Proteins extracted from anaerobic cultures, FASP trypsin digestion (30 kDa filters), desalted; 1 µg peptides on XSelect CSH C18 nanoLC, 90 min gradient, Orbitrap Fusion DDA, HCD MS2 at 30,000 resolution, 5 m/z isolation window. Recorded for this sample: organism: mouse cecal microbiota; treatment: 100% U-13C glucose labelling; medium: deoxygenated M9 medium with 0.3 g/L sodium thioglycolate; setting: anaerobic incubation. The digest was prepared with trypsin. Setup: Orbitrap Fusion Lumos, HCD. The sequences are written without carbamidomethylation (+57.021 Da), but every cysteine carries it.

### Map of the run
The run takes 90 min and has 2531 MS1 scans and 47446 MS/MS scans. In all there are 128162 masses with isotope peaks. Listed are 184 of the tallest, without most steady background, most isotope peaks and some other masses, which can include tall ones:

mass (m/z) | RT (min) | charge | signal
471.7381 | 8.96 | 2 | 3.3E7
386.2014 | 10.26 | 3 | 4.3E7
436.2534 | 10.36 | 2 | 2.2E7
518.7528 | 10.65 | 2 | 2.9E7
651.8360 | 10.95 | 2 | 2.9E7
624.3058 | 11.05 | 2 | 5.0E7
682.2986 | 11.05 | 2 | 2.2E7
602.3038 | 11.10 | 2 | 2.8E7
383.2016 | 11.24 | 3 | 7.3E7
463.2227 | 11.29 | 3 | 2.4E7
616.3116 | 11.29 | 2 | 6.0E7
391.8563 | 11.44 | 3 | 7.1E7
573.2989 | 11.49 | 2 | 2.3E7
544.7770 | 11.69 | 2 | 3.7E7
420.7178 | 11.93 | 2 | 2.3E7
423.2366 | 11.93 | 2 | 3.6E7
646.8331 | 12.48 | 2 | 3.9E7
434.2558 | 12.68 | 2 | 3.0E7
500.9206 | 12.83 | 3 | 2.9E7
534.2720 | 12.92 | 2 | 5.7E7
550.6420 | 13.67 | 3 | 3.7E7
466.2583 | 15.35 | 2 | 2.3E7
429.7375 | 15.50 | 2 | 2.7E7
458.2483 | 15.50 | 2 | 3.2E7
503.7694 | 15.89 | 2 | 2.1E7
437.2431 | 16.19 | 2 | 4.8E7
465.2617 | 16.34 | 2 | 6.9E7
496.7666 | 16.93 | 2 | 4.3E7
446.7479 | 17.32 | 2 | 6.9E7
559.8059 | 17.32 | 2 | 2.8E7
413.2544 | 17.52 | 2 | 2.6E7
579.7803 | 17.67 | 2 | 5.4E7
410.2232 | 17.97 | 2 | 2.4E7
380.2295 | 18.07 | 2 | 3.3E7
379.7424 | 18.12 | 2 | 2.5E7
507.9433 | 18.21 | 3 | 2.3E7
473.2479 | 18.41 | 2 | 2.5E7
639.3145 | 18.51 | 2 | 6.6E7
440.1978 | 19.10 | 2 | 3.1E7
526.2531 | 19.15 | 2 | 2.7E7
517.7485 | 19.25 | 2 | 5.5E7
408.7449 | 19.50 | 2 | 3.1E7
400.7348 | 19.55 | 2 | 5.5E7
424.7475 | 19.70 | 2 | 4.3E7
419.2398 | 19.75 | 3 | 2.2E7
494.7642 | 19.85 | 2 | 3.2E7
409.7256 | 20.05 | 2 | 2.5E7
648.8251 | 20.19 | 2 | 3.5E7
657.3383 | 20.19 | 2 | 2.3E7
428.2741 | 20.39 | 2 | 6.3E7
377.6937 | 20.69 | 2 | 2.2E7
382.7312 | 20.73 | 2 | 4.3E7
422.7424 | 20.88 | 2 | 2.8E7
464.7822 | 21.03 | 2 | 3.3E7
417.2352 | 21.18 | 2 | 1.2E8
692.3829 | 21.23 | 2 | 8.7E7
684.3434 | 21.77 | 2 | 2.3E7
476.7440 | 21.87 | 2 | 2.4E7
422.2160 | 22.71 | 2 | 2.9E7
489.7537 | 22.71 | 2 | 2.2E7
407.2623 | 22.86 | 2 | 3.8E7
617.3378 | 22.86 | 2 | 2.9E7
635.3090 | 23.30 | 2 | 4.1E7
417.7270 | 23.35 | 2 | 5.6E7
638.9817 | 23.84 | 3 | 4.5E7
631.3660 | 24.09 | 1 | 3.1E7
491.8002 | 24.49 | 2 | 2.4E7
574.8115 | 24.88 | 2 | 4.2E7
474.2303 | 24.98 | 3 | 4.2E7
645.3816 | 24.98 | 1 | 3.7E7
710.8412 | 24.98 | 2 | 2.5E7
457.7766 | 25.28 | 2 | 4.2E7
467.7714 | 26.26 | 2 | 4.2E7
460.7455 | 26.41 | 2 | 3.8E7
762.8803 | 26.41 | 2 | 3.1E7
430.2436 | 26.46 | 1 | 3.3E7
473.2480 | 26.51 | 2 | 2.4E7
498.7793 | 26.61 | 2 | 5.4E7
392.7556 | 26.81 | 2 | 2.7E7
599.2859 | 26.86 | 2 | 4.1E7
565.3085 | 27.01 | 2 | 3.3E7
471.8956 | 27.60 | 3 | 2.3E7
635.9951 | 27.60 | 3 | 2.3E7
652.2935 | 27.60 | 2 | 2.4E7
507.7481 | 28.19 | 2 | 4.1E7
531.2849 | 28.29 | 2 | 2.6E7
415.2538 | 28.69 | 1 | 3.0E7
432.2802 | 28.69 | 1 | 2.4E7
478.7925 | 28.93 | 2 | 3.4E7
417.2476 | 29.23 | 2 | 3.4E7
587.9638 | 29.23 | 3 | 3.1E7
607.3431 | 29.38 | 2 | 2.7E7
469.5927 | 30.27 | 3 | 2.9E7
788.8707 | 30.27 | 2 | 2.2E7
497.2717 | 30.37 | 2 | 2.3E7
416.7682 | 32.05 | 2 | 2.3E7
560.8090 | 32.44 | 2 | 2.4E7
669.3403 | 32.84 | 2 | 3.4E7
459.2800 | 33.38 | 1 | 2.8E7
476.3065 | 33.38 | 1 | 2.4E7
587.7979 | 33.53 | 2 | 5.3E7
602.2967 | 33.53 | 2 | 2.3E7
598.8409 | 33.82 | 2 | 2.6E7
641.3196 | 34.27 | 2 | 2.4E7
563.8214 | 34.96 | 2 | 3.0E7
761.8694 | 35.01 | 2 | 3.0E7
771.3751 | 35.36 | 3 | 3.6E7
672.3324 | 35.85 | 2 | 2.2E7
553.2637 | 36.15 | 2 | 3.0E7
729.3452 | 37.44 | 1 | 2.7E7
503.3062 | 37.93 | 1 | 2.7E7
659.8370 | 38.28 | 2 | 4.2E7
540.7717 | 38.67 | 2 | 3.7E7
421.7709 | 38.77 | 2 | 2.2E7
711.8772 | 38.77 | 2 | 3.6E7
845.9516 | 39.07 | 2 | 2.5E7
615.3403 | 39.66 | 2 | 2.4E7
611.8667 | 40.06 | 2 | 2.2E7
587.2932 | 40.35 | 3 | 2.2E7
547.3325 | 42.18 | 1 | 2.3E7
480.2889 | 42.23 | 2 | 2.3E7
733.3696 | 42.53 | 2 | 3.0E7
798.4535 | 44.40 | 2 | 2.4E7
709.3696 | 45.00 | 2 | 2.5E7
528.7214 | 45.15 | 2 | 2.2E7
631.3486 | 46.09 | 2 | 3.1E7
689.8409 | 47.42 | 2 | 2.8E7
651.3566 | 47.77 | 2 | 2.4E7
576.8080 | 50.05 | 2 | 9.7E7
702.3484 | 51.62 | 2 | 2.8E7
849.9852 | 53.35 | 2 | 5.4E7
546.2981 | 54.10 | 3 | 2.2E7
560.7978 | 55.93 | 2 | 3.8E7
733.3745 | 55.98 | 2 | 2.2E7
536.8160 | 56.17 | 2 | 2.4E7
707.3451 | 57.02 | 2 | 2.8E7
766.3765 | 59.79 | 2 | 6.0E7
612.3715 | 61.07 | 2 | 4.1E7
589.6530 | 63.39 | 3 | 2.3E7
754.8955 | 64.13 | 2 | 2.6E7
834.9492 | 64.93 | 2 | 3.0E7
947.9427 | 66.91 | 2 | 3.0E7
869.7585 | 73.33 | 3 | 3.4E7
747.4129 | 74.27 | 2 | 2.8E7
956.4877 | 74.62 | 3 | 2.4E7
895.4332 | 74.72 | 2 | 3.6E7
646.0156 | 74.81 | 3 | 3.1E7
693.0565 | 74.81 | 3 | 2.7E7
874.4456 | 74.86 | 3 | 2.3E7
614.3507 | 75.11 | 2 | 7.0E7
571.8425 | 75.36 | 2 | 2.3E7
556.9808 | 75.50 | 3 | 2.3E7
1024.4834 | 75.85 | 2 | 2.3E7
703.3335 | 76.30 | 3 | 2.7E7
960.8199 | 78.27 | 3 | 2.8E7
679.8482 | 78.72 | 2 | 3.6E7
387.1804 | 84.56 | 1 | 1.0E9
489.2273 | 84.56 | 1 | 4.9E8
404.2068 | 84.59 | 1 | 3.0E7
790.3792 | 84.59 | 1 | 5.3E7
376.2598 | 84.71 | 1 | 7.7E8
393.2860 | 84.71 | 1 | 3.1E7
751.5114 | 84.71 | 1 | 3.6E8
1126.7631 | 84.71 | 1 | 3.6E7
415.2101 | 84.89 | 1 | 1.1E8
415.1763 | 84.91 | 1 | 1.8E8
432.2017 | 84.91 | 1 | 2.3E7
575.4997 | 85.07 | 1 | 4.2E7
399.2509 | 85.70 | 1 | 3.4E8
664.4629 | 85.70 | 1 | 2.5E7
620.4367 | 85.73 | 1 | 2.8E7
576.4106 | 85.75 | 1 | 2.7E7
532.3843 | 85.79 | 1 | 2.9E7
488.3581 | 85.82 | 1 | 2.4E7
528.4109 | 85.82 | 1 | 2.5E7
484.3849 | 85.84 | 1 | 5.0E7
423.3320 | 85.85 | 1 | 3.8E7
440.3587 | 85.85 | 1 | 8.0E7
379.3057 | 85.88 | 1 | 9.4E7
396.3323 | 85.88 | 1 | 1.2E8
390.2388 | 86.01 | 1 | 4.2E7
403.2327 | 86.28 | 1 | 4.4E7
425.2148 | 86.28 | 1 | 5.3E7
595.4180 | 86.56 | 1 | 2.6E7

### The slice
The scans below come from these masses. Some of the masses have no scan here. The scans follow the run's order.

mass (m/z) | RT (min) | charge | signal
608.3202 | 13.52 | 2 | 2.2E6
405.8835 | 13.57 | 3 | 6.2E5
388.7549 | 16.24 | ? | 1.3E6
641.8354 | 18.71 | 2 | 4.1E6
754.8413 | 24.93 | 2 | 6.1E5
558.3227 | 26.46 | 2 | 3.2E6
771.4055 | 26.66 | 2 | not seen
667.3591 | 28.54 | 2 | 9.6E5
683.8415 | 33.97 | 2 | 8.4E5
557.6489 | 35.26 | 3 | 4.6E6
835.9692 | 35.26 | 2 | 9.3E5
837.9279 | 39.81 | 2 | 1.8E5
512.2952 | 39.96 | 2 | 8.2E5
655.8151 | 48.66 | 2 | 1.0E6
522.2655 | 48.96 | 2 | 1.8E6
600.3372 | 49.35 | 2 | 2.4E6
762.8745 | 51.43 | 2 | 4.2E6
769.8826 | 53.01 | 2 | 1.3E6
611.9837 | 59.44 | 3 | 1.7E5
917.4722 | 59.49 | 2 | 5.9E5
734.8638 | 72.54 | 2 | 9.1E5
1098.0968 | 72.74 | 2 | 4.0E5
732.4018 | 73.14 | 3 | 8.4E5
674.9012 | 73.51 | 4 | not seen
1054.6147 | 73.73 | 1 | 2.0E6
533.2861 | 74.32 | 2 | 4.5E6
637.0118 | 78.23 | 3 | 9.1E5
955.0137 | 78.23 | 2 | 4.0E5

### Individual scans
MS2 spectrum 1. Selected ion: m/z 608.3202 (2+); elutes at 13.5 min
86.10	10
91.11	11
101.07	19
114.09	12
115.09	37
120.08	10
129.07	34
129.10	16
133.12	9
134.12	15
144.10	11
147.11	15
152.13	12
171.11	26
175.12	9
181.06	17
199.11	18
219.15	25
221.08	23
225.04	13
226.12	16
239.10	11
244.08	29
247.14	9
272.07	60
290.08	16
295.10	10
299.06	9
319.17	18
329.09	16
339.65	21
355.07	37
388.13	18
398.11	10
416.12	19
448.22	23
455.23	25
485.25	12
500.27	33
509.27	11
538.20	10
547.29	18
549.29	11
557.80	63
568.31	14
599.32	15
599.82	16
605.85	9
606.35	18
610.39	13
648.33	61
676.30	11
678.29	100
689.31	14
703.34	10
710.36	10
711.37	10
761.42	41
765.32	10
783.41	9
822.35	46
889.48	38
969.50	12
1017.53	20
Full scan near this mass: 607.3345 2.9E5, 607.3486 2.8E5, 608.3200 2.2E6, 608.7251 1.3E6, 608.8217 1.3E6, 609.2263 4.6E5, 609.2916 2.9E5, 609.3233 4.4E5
Putative IDs:
1) TPQQITVEGSR [0.99]
Matched peaks:
86.10: immonium L/I
101.07: immonium Q
171.11: a2
175.12: y1
199.11: b2
319.17: y3
448.22: y4
455.23: b4
500.27: y9-H2O^2
509.27: y9^2
547.29: y5
549.29: y10-NH3^2
557.80: y10^2
568.31: b5
599.32: precursor-H2O^2
599.82: precursor-H2O^2 isotope
648.33: y6
761.42: y7
889.48: y8
1017.53: y9

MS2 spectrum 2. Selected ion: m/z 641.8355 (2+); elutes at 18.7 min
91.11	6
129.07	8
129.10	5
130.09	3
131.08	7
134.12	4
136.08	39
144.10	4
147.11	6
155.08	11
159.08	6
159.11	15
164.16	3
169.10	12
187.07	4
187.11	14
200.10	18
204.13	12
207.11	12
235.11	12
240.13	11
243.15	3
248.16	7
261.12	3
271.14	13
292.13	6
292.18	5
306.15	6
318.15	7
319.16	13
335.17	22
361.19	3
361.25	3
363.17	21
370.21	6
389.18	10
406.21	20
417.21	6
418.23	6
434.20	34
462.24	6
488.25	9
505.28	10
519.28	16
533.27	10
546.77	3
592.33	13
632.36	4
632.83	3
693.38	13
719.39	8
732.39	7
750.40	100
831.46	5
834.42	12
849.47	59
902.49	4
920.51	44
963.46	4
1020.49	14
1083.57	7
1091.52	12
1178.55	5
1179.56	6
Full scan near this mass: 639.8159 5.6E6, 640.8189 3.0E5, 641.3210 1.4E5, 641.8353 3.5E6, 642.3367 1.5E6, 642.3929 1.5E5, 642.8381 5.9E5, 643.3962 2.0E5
Putative IDs:
1) AGAYAVGTGSSLTK [0.99]
Matched peaks:
129.07: b2
129.10: y1-H2O
130.09: y1-NH3
131.08: int GT-CO
136.08: immonium Y
147.11: y1
159.08: int GT
200.10: b3
207.11: int AY-CO
235.11: int AY
248.16: y2
292.13: int GAY
306.15: int AYA
335.17: a4
361.25: y3
363.17: b4
406.21: a5
434.20: b5
505.28: a6
533.27: b6
592.33: y6
632.83: precursor-H2O^2
693.38: y7
732.39: y8-H2O
750.40: y8
831.46: y9-H2O
849.47: y9
902.49: y10-H2O
920.51: y10
1083.57: y11

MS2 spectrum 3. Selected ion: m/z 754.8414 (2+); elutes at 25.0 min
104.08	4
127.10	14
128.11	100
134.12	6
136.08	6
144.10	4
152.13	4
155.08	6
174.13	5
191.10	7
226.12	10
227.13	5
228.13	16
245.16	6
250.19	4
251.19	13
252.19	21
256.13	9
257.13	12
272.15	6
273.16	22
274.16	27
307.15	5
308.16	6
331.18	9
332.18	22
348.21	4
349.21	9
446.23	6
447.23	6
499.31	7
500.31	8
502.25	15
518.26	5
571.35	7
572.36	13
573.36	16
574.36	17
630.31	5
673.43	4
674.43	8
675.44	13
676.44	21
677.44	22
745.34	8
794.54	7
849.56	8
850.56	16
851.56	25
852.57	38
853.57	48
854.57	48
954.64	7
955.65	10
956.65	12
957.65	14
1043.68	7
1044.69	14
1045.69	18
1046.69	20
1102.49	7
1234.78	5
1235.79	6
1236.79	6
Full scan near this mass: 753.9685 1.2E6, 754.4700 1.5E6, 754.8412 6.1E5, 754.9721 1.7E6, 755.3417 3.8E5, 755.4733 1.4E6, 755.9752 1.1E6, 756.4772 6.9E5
Putative IDs:
1) ATAYDEIDGAPEEK [0.90]
Matched peaks:
136.08: immonium Y
155.08: b2-H2O
226.12: b3-H2O
502.25: y4
630.31: y6
745.34: y7
1102.49: y10

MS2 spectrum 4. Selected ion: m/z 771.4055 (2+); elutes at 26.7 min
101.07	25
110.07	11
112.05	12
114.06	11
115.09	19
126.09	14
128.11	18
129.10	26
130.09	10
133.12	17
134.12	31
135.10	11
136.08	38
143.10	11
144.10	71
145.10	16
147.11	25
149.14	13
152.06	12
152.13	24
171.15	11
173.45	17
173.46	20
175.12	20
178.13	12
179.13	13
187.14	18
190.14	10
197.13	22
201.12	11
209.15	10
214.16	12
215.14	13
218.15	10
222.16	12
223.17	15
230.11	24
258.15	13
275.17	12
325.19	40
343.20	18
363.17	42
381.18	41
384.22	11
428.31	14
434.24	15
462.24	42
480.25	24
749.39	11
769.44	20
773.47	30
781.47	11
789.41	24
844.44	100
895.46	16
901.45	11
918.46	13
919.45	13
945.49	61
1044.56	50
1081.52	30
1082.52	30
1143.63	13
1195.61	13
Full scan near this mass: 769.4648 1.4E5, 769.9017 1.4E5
Putative IDs:
1) EPATVVTPPSVSTEK [0.90]
Matched peaks:
129.10: y1-H2O
130.09: y1-NH3
147.11: y1
258.15: y2-H2O
381.18: b4-H2O
480.25: b5-H2O
844.44: y8
945.49: y9
1044.56: y10
1143.63: y11

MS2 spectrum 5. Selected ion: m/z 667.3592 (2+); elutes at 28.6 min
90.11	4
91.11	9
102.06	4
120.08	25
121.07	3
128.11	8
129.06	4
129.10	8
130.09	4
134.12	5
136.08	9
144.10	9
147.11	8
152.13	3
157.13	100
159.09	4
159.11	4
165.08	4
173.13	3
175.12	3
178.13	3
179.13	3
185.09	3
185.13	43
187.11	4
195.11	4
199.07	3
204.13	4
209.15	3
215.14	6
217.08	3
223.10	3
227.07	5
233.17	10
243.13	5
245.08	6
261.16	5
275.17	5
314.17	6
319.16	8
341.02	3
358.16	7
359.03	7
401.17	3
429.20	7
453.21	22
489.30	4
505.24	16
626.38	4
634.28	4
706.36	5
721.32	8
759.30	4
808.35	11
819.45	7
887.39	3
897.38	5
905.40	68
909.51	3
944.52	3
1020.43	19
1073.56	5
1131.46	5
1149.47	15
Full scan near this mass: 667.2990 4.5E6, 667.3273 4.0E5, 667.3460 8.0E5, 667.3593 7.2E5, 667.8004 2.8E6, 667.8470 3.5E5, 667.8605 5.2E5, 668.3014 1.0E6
Putative IDs:
1) IFENNQVTIAGK [0.90]
Matched peaks:
102.06: immonium E
120.08: immonium F
129.10: y1-H2O
130.09: y1-NH3
147.11: y1
187.11: y2-NH3
204.13: y2
233.17: a2
261.16: b2
275.17: y3
489.30: y5
944.52: y9
1073.56: y10

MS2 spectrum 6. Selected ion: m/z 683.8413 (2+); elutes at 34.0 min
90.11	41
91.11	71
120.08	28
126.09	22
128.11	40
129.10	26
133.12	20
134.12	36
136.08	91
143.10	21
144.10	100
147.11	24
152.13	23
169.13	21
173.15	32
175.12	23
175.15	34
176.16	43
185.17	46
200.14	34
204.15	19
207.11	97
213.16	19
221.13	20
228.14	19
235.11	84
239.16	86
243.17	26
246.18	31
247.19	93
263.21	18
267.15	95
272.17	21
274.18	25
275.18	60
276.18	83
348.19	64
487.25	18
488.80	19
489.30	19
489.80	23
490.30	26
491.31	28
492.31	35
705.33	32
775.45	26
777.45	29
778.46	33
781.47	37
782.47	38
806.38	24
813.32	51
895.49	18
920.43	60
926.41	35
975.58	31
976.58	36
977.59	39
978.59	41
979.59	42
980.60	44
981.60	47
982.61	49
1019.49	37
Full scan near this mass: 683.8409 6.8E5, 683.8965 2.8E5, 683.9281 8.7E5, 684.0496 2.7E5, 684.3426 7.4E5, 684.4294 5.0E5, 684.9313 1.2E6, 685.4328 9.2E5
Putative IDs:
1) AYLVNTGWNGSGK [0.99]
Matched peaks:
129.10: y1-H2O
136.08: immonium Y
147.11: y1
207.11: a2
235.11: b2
348.19: b3
705.33: y7
806.38: y8
920.43: y9
1019.49: b9

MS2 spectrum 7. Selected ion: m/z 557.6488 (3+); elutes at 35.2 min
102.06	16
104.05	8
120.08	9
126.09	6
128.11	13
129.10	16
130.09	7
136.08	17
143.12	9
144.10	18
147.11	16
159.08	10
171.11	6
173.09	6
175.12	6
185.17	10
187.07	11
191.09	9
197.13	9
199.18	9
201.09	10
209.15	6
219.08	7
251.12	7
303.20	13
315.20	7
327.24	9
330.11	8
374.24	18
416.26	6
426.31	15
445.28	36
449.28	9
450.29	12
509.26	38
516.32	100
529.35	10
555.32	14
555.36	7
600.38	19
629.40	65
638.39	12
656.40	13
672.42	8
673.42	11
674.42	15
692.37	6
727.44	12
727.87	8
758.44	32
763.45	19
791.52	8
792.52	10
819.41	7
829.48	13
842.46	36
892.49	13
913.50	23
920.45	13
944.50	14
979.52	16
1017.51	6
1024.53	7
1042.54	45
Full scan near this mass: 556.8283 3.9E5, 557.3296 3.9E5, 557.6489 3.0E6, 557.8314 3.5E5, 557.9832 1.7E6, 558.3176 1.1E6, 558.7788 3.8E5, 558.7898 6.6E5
Putative IDs:
1) KVVVETADAEIAAAGVK [0.99]
Matched peaks:
102.06: immonium E
129.10: y1-H2O
130.09: y1-NH3
147.11: y1
159.08: int AD-CO
173.09: int TA
187.07: int AD
201.09: int AE
303.20: y3
315.20: y7^2
327.24: b3
374.24: y4
426.31: b4
445.28: y5
516.32: y6
555.36: b5
629.40: y7
638.39: b6-H2O
656.40: b6
727.44: b7
758.44: y8
829.48: y9
842.46: b8
913.50: b9
944.50: y10
1024.53: b10-H2O
1042.54: b10

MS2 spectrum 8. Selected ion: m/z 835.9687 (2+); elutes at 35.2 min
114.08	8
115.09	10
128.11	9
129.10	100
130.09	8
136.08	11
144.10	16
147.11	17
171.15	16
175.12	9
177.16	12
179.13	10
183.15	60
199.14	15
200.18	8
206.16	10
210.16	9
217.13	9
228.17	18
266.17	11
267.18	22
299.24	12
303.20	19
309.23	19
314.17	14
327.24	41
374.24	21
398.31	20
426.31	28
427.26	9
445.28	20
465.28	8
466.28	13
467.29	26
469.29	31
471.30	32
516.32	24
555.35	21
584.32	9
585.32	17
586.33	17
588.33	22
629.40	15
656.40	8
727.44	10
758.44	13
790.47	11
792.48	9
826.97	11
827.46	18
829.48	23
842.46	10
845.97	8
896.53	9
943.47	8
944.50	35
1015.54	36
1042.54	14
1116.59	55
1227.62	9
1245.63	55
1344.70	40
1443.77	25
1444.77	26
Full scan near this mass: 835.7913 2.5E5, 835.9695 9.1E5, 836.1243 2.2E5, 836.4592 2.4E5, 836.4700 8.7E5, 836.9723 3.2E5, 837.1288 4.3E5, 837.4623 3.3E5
The same neutral mass as scan 7, at another charge and at about the same time. Recurring here: that scan's y3, y4, y5, y6, y7, y8, y9 and y10.
Putative IDs:
1) KVVVETADAEIAAAGVK [0.99]
Matched peaks:
129.10: y1-H2O
130.09: y1-NH3
147.11: y1
171.15: int VV-CO
199.14: int VV
200.18: a2
210.16: b2-H2O
228.17: b2
299.24: a3
303.20: y3
309.23: b3-H2O
314.17: int AEI
327.24: b3
374.24: y4
398.31: a4
426.31: b4
427.26: int VVVE
445.28: y5
516.32: y6
555.35: b5
629.40: y7
656.40: b6
727.44: b7
758.44: y8
826.97: precursor-H2O^2
827.46: precursor-NH3^2
829.48: y9
842.46: b8
944.50: y10
1015.54: y11
1042.54: b10
1116.59: y12
1227.62: y13-H2O
1245.63: y13
1344.70: y14
1443.77: y15
1444.77: y15 isotope

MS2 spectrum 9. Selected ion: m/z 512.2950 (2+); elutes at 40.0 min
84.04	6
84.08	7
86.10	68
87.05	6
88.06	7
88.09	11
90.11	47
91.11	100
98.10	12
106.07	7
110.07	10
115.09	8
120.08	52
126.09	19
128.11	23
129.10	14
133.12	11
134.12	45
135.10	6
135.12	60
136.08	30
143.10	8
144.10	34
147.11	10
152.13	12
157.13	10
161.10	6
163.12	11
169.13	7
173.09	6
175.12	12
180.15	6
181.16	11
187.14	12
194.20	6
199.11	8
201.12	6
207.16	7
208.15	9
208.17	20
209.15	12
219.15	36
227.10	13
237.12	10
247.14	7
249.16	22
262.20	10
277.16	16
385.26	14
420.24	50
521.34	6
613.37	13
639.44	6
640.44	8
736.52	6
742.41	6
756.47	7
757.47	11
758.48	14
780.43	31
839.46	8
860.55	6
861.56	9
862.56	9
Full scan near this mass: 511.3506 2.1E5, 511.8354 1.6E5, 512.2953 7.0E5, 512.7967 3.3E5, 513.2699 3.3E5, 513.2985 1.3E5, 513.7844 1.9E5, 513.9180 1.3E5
Putative IDs:
1) LAPELDPLR [0.99]
Matched peaks:
84.04: immonium E-H2O
86.10: immonium L/I
157.13: a2
175.12: y1
385.26: y3
420.24: y7^2
613.37: y5
742.41: y6
839.46: y7

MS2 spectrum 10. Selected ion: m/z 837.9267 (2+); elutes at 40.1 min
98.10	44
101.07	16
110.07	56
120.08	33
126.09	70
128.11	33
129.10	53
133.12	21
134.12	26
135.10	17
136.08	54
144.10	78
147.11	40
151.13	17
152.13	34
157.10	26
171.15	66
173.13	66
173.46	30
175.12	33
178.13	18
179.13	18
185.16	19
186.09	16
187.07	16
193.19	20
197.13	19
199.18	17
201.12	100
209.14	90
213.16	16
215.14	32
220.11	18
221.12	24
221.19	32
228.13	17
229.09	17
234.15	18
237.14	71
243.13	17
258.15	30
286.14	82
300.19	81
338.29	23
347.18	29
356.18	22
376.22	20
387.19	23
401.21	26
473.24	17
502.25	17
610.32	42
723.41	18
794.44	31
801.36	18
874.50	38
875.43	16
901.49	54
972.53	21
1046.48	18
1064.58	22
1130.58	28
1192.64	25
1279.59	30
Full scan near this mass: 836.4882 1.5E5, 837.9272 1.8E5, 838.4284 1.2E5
Putative IDs:
1) HVQDASYPFLIQEK [0.60]
Matched peaks:
101.07: immonium Q
110.07: immonium H
120.08: immonium F
129.10: y1-H2O
136.08: immonium Y
147.11: y1
209.14: a2
237.14: b2
258.15: y2-H2O
347.18: b3-H2O
387.19: y3-NH3
801.36: b7
874.50: y7

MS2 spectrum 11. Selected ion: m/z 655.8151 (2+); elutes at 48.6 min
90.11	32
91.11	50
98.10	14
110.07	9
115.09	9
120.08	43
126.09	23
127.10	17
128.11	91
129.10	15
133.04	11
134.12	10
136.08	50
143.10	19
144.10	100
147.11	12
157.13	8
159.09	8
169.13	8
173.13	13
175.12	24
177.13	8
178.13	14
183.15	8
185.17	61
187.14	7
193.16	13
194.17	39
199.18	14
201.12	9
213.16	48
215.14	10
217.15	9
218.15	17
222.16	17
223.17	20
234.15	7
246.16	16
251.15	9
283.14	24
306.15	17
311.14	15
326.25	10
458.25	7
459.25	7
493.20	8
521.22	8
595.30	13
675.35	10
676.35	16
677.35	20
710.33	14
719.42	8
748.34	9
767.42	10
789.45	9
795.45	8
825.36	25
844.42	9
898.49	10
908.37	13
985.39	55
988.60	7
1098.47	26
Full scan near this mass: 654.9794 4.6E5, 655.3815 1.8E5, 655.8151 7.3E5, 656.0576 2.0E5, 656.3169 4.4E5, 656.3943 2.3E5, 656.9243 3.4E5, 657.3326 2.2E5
Putative IDs:
1) VLICDDAAFMR [0.99]
Matched peaks:
120.08: immonium F
133.04: immonium C(cam)
175.12: y1
185.17: a2
213.16: b2
326.25: b3
493.20: y8^2
595.30: y5
710.33: y6
825.36: y7
985.39: y8
1098.47: y9

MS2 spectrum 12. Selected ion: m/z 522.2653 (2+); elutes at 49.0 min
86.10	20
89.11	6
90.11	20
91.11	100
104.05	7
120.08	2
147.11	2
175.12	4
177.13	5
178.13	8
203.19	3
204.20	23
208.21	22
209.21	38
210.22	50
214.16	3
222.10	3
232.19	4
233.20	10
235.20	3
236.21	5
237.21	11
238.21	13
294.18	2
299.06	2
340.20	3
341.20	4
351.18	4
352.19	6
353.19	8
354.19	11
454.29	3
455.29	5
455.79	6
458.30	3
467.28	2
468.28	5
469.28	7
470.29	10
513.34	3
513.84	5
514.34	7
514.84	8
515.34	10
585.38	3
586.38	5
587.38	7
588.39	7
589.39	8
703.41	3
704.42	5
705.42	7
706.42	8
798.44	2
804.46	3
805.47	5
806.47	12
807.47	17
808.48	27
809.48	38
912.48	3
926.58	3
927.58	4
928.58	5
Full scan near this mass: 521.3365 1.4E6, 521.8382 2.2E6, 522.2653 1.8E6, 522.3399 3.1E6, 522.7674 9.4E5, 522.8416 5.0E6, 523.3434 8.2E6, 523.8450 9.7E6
Putative IDs:
1) MNDYILFK [0.75]
2) MNDYIIFK [0.10]
I/L variants: identical fragment masses.
Matched peaks under the best match:
86.10: immonium L/I
104.05: immonium M
120.08: immonium F
147.11: y1
294.18: y2
798.44: y6
912.48: y7

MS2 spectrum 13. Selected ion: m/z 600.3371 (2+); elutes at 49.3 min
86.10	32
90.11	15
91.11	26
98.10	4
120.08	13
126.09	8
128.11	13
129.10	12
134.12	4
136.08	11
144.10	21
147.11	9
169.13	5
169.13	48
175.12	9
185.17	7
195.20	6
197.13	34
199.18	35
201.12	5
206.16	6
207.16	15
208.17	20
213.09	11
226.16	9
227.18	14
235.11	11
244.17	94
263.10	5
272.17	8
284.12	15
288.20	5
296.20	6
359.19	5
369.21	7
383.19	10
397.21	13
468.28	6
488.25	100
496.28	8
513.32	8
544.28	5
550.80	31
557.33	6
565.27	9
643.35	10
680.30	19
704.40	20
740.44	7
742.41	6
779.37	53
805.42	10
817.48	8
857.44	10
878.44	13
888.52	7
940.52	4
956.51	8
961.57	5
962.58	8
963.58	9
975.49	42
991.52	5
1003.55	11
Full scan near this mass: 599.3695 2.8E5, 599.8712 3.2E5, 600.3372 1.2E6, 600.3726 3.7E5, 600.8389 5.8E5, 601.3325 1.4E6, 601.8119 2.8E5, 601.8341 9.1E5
Putative IDs:
1) VPDAIFVVDPK [0.99]
Matched peaks:
86.10: immonium L/I
120.08: immonium F
129.10: y1-H2O
147.11: y1
169.13: a2
197.13: b2
226.16: y2-H2O
244.17: y2
284.12: int PDA
359.19: y3
383.19: b4
397.21: int PDAI
468.28: a5
496.28: b5
544.28: int PDAIF
550.80: y10^2
557.33: y5
643.35: b6
704.40: y6
742.41: b7
817.48: y7
888.52: y8
956.51: b9
1003.55: y9

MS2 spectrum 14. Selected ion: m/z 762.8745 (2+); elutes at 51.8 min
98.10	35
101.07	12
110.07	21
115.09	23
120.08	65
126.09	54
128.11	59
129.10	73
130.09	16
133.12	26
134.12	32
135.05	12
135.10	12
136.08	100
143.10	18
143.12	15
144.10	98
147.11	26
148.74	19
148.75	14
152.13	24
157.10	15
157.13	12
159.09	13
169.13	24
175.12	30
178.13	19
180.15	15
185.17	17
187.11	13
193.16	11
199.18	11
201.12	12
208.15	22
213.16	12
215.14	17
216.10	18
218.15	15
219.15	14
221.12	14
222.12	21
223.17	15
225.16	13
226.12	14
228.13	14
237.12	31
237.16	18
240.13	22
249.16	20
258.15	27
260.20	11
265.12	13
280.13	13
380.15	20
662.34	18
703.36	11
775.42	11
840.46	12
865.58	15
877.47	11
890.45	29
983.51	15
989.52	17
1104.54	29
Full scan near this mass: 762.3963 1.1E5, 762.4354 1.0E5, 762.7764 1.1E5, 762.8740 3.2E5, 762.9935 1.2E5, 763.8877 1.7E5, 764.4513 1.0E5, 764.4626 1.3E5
Putative IDs:
1) GVTYDVDLTADDLK [0.99]
Matched peaks:
129.10: a2
130.09: y1-NH3
136.08: immonium Y
147.11: y1
157.10: b2
240.13: b3-H2O
258.15: b3
260.20: y2
380.15: int TYD
662.34: y6
775.42: y7
890.45: y8
989.52: y9
1104.54: y10

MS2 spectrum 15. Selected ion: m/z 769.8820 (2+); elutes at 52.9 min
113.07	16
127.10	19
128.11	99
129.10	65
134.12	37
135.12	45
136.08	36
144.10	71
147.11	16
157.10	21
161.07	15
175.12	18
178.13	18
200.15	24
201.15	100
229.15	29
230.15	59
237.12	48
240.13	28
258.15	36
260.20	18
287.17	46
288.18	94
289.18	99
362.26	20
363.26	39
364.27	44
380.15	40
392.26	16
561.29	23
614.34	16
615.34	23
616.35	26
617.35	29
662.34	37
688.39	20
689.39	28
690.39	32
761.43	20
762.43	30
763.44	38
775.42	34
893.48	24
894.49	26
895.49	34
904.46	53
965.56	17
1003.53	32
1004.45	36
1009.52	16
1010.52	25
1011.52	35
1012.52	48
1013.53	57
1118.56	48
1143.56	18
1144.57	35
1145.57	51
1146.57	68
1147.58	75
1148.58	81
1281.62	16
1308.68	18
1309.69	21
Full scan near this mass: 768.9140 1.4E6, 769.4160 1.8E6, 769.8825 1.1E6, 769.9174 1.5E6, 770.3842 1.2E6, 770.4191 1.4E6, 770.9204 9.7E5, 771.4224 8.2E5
Putative IDs: unidentified

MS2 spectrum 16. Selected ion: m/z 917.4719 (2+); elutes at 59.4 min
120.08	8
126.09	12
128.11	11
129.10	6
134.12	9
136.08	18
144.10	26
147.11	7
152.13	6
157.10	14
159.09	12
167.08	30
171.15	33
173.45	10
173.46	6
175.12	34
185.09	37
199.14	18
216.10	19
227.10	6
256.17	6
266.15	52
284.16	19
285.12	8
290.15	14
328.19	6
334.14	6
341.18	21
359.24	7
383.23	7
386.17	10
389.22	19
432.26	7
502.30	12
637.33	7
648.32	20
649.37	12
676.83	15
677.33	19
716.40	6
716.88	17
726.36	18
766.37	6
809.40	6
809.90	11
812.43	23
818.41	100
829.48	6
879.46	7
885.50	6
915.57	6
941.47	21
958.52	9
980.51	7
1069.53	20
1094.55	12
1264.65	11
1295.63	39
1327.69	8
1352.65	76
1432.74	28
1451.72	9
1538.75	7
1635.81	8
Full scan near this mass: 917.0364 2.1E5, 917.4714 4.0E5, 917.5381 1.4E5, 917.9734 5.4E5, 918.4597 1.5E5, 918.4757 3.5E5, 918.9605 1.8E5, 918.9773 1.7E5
Putative IDs:
1) VVPSVGPEQEYFLVDR [0.99]
Matched peaks:
120.08: immonium F
129.10: int VG-CO
136.08: immonium Y
157.10: int VG
167.08: int PS-H2O
171.15: a2
175.12: y1
185.09: int PS
199.14: b2
227.10: int PE
266.15: int VPS-H2O
284.16: int VPS
290.15: y2
341.18: int PSVG
383.23: b4
389.22: y3
502.30: y4
648.32: y10^2
649.37: y5
676.83: y11^2
677.33: y11^2 isotope
726.36: y12^2
809.40: y14-H2O^2
809.90: y14-NH3^2
812.43: y6
818.41: y14^2
941.47: y7
1069.53: y8
1295.63: y10
1352.65: y11
1451.72: y12
1538.75: y13
1635.81: y14

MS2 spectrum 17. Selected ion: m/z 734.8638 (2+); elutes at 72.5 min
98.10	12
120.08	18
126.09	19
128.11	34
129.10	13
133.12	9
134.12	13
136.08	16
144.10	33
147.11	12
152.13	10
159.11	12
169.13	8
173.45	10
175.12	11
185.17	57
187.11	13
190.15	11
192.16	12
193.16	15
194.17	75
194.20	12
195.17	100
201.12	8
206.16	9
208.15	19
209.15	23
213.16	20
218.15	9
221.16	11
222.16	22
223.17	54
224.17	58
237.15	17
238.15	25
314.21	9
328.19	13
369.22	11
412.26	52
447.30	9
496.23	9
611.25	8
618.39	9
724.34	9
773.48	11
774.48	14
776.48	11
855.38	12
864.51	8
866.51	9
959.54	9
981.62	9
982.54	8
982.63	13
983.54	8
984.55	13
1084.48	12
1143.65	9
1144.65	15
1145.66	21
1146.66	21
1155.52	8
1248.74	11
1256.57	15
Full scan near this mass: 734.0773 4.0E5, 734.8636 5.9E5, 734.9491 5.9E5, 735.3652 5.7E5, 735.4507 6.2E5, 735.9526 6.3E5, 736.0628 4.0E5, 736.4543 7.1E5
Putative IDs:
1) VITATQMLDSMMK [0.90]
Matched peaks:
129.10: y1-H2O
147.11: y1
185.17: a2
213.16: b2
314.21: b3
496.23: y4
611.25: y5
724.34: y6
855.38: y7
1084.48: y9
1155.52: y10
1256.57: y11

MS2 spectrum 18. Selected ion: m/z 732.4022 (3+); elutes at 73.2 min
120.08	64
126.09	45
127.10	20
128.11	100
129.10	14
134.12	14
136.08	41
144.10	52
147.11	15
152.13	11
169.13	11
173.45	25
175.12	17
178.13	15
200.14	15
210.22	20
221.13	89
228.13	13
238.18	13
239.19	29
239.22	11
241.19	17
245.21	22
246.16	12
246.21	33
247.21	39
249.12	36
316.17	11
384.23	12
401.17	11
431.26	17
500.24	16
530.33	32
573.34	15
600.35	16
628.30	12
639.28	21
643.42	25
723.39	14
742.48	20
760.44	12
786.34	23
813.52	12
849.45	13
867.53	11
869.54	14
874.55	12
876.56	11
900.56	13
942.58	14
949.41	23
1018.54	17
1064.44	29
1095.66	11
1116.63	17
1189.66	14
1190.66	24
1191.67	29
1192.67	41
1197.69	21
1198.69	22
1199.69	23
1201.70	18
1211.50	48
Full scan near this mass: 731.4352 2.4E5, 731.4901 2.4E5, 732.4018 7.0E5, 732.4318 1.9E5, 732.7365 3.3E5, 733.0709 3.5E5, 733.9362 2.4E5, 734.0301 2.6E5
Putative IDs:
1) GDIDVQGPVVVDTSAVIVGNIK [0.99]
Matched peaks:
129.10: y1-H2O
147.11: y1
401.17: b4
431.26: y4
500.24: b5
530.33: y5
628.30: b6
643.42: y6
742.48: y7
813.52: y8
900.56: y9
1116.63: y11
1197.69: y12-H2O
1198.69: y12-H2O isotope
1199.69: y12-H2O 2nd isotope

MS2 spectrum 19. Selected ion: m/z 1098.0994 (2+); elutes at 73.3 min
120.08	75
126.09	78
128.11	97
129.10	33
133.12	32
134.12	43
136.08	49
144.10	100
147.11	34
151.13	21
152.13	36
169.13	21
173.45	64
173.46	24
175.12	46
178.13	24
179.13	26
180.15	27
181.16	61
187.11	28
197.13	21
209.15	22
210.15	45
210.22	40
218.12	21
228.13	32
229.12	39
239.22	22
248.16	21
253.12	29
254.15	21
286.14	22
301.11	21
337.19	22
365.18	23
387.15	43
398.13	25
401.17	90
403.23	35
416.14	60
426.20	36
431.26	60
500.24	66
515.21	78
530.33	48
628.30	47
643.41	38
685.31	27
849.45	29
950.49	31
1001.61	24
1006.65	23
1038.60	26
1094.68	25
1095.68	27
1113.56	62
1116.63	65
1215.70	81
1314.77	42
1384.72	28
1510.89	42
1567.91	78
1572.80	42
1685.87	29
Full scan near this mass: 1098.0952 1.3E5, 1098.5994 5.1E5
Same neutral mass as scan 18, at another charge and at about the same time. Shared peaks include that scan's b4, b5, b6, y1, y4, y5, y6 and y11.
Putative IDs:
1) GDIDVQGPVVVDTSAVIVGNIK [0.99]
Matched peaks:
129.10: y1-H2O
147.11: y1
254.15: int GPV
286.14: b3
401.17: b4
431.26: y4
500.24: b5
530.33: y5
628.30: b6
643.41: y6
685.31: b7
1001.61: y10
1116.63: y11
1215.70: y12
1314.77: y13
1510.89: y15
1567.91: y16

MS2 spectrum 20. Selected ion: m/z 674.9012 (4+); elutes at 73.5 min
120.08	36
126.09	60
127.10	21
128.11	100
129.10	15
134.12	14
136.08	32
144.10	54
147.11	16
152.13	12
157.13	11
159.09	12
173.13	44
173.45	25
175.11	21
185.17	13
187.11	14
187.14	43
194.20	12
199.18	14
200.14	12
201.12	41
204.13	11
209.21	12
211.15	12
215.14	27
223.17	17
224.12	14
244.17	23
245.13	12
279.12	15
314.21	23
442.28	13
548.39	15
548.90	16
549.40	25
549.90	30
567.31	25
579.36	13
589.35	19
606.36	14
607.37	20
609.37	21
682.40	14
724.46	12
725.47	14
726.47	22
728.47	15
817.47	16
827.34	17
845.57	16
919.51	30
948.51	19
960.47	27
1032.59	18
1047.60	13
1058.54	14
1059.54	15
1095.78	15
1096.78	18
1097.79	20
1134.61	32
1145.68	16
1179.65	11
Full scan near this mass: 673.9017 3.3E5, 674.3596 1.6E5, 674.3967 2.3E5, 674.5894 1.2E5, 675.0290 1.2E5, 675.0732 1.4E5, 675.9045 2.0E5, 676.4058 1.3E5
Putative IDs: unassigned

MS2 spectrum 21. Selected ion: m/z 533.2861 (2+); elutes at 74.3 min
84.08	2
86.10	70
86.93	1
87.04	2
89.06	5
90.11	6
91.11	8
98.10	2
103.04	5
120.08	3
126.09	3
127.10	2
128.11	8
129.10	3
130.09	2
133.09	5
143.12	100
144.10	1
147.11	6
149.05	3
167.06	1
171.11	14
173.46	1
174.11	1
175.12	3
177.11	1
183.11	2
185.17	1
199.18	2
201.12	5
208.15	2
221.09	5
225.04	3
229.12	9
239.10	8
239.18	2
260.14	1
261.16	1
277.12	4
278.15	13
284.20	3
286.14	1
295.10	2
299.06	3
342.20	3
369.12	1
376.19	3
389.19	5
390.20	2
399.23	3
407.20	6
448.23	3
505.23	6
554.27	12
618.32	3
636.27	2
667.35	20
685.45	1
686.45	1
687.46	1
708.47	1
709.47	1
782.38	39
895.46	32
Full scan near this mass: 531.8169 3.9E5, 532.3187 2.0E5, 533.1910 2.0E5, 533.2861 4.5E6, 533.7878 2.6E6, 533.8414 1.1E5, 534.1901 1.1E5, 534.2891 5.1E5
Putative IDs:
1) GIIDLFEMK [0.99]
Matched peaks:
84.08: immonium K-NH3
86.10: immonium L/I
120.08: immonium F
129.10: y1-H2O
130.09: y1-NH3
143.12: a2
147.11: y1
171.11: b2
201.12: int ID-CO
229.12: int ID
260.14: y2-H2O
261.16: int LF
277.12: int FE
278.15: y2
284.20: b3
342.20: int IID
376.19: int DLF
389.19: y3-H2O
390.20: int LFE
399.23: b4
407.20: y3
448.23: y7^2
505.23: int DLFE
554.27: y4
667.35: y5
782.38: y6
895.46: y7

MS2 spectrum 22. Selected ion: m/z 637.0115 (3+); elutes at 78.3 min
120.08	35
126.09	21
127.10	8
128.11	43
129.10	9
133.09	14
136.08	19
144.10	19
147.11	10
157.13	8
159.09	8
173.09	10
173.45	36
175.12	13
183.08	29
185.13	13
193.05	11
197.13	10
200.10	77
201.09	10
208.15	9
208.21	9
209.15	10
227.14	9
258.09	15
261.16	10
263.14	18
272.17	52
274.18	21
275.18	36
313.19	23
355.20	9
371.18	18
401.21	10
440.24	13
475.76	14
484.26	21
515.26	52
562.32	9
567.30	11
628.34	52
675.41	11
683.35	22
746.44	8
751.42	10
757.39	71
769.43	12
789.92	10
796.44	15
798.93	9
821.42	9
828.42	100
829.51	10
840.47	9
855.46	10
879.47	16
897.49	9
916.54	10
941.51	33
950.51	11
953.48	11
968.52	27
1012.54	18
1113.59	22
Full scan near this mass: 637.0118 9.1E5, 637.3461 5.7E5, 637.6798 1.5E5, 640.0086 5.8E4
Putative IDs:
1) AQLPCLLTALAELNEPR [0.99]
Matched peaks:
157.13: int AL-CO
173.09: int TA
175.12: y1
183.08: b2-NH3
185.13: int AL
200.10: b2
201.09: int AE
258.09: int PC
272.17: y2
313.19: b3
371.18: int LPC
401.21: y3
484.26: int LPCL
515.26: y4
628.34: y5
683.35: b6
757.39: y6
789.92: y14-H2O^2
796.44: b7
798.93: y14^2
828.42: y7
879.47: b8-H2O
897.49: b8
941.51: y8
950.51: b9-H2O
968.52: b9
1012.54: y9
1113.59: y10

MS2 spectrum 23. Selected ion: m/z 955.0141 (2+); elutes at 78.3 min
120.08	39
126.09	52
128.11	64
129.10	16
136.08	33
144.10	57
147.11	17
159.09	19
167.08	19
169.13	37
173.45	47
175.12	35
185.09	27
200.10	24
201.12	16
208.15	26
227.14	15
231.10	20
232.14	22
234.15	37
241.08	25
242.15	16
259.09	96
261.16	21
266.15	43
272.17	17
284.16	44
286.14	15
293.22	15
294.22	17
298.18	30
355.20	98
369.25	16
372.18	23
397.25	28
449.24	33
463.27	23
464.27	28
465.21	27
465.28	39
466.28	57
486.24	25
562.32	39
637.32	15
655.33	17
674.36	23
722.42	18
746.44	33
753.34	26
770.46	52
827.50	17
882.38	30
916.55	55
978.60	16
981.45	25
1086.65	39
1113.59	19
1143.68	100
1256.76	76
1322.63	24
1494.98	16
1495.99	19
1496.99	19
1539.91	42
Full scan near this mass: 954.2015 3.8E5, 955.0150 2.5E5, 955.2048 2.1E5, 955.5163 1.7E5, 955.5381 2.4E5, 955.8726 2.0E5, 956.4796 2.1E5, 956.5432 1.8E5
Same neutral mass as scan 22, in a different charge state and at about the same time. The peaks in common include that scan's b2, y1, y2 and y10.
Putative IDs:
1) AQLPCLLTALAELNEPR [0.90]
Matched peaks:
175.12: y1
200.10: b2
272.17: y2
1113.59: y10

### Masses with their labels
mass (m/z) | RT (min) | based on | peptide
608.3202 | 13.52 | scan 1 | TPQQITVEGSR
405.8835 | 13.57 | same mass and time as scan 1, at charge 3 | TPQQITVEGSR
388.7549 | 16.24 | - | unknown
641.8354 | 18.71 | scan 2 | AGAYAVGTGSSLTK
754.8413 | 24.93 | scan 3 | ATAYDEIDGAPEEK
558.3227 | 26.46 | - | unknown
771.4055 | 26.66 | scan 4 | EPATVVTPPSVSTEK
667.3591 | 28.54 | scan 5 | IFENNQVTIAGK
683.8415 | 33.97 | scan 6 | AYLVNTGWNGSGK
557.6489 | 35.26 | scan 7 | KVVVETADAEIAAAGVK
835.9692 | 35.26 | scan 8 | KVVVETADAEIAAAGVK
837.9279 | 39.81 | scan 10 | HVQDASYPFLIQEK (uncertain)
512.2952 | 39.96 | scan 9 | LAPELDPLR
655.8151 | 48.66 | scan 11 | VLICDDAAFMR
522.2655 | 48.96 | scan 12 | MNDYILFK (I or L uncertain)
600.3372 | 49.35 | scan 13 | VPDAIFVVDPK
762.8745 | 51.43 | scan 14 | GVTYDVDLTADDLK
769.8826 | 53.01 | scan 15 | unknown
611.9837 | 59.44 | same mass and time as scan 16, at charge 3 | VVPSVGPEQEYFLVDR
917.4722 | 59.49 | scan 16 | VVPSVGPEQEYFLVDR
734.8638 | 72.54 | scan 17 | VITATQMLDSMMK
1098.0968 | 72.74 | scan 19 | GDIDVQGPVVVDTSAVIVGNIK
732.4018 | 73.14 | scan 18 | GDIDVQGPVVVDTSAVIVGNIK
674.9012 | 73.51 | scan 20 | unknown
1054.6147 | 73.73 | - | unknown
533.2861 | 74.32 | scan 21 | GIIDLFEMK
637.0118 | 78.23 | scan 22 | AQLPCLLTALAELNEPR
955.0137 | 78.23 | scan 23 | AQLPCLLTALAELNEPR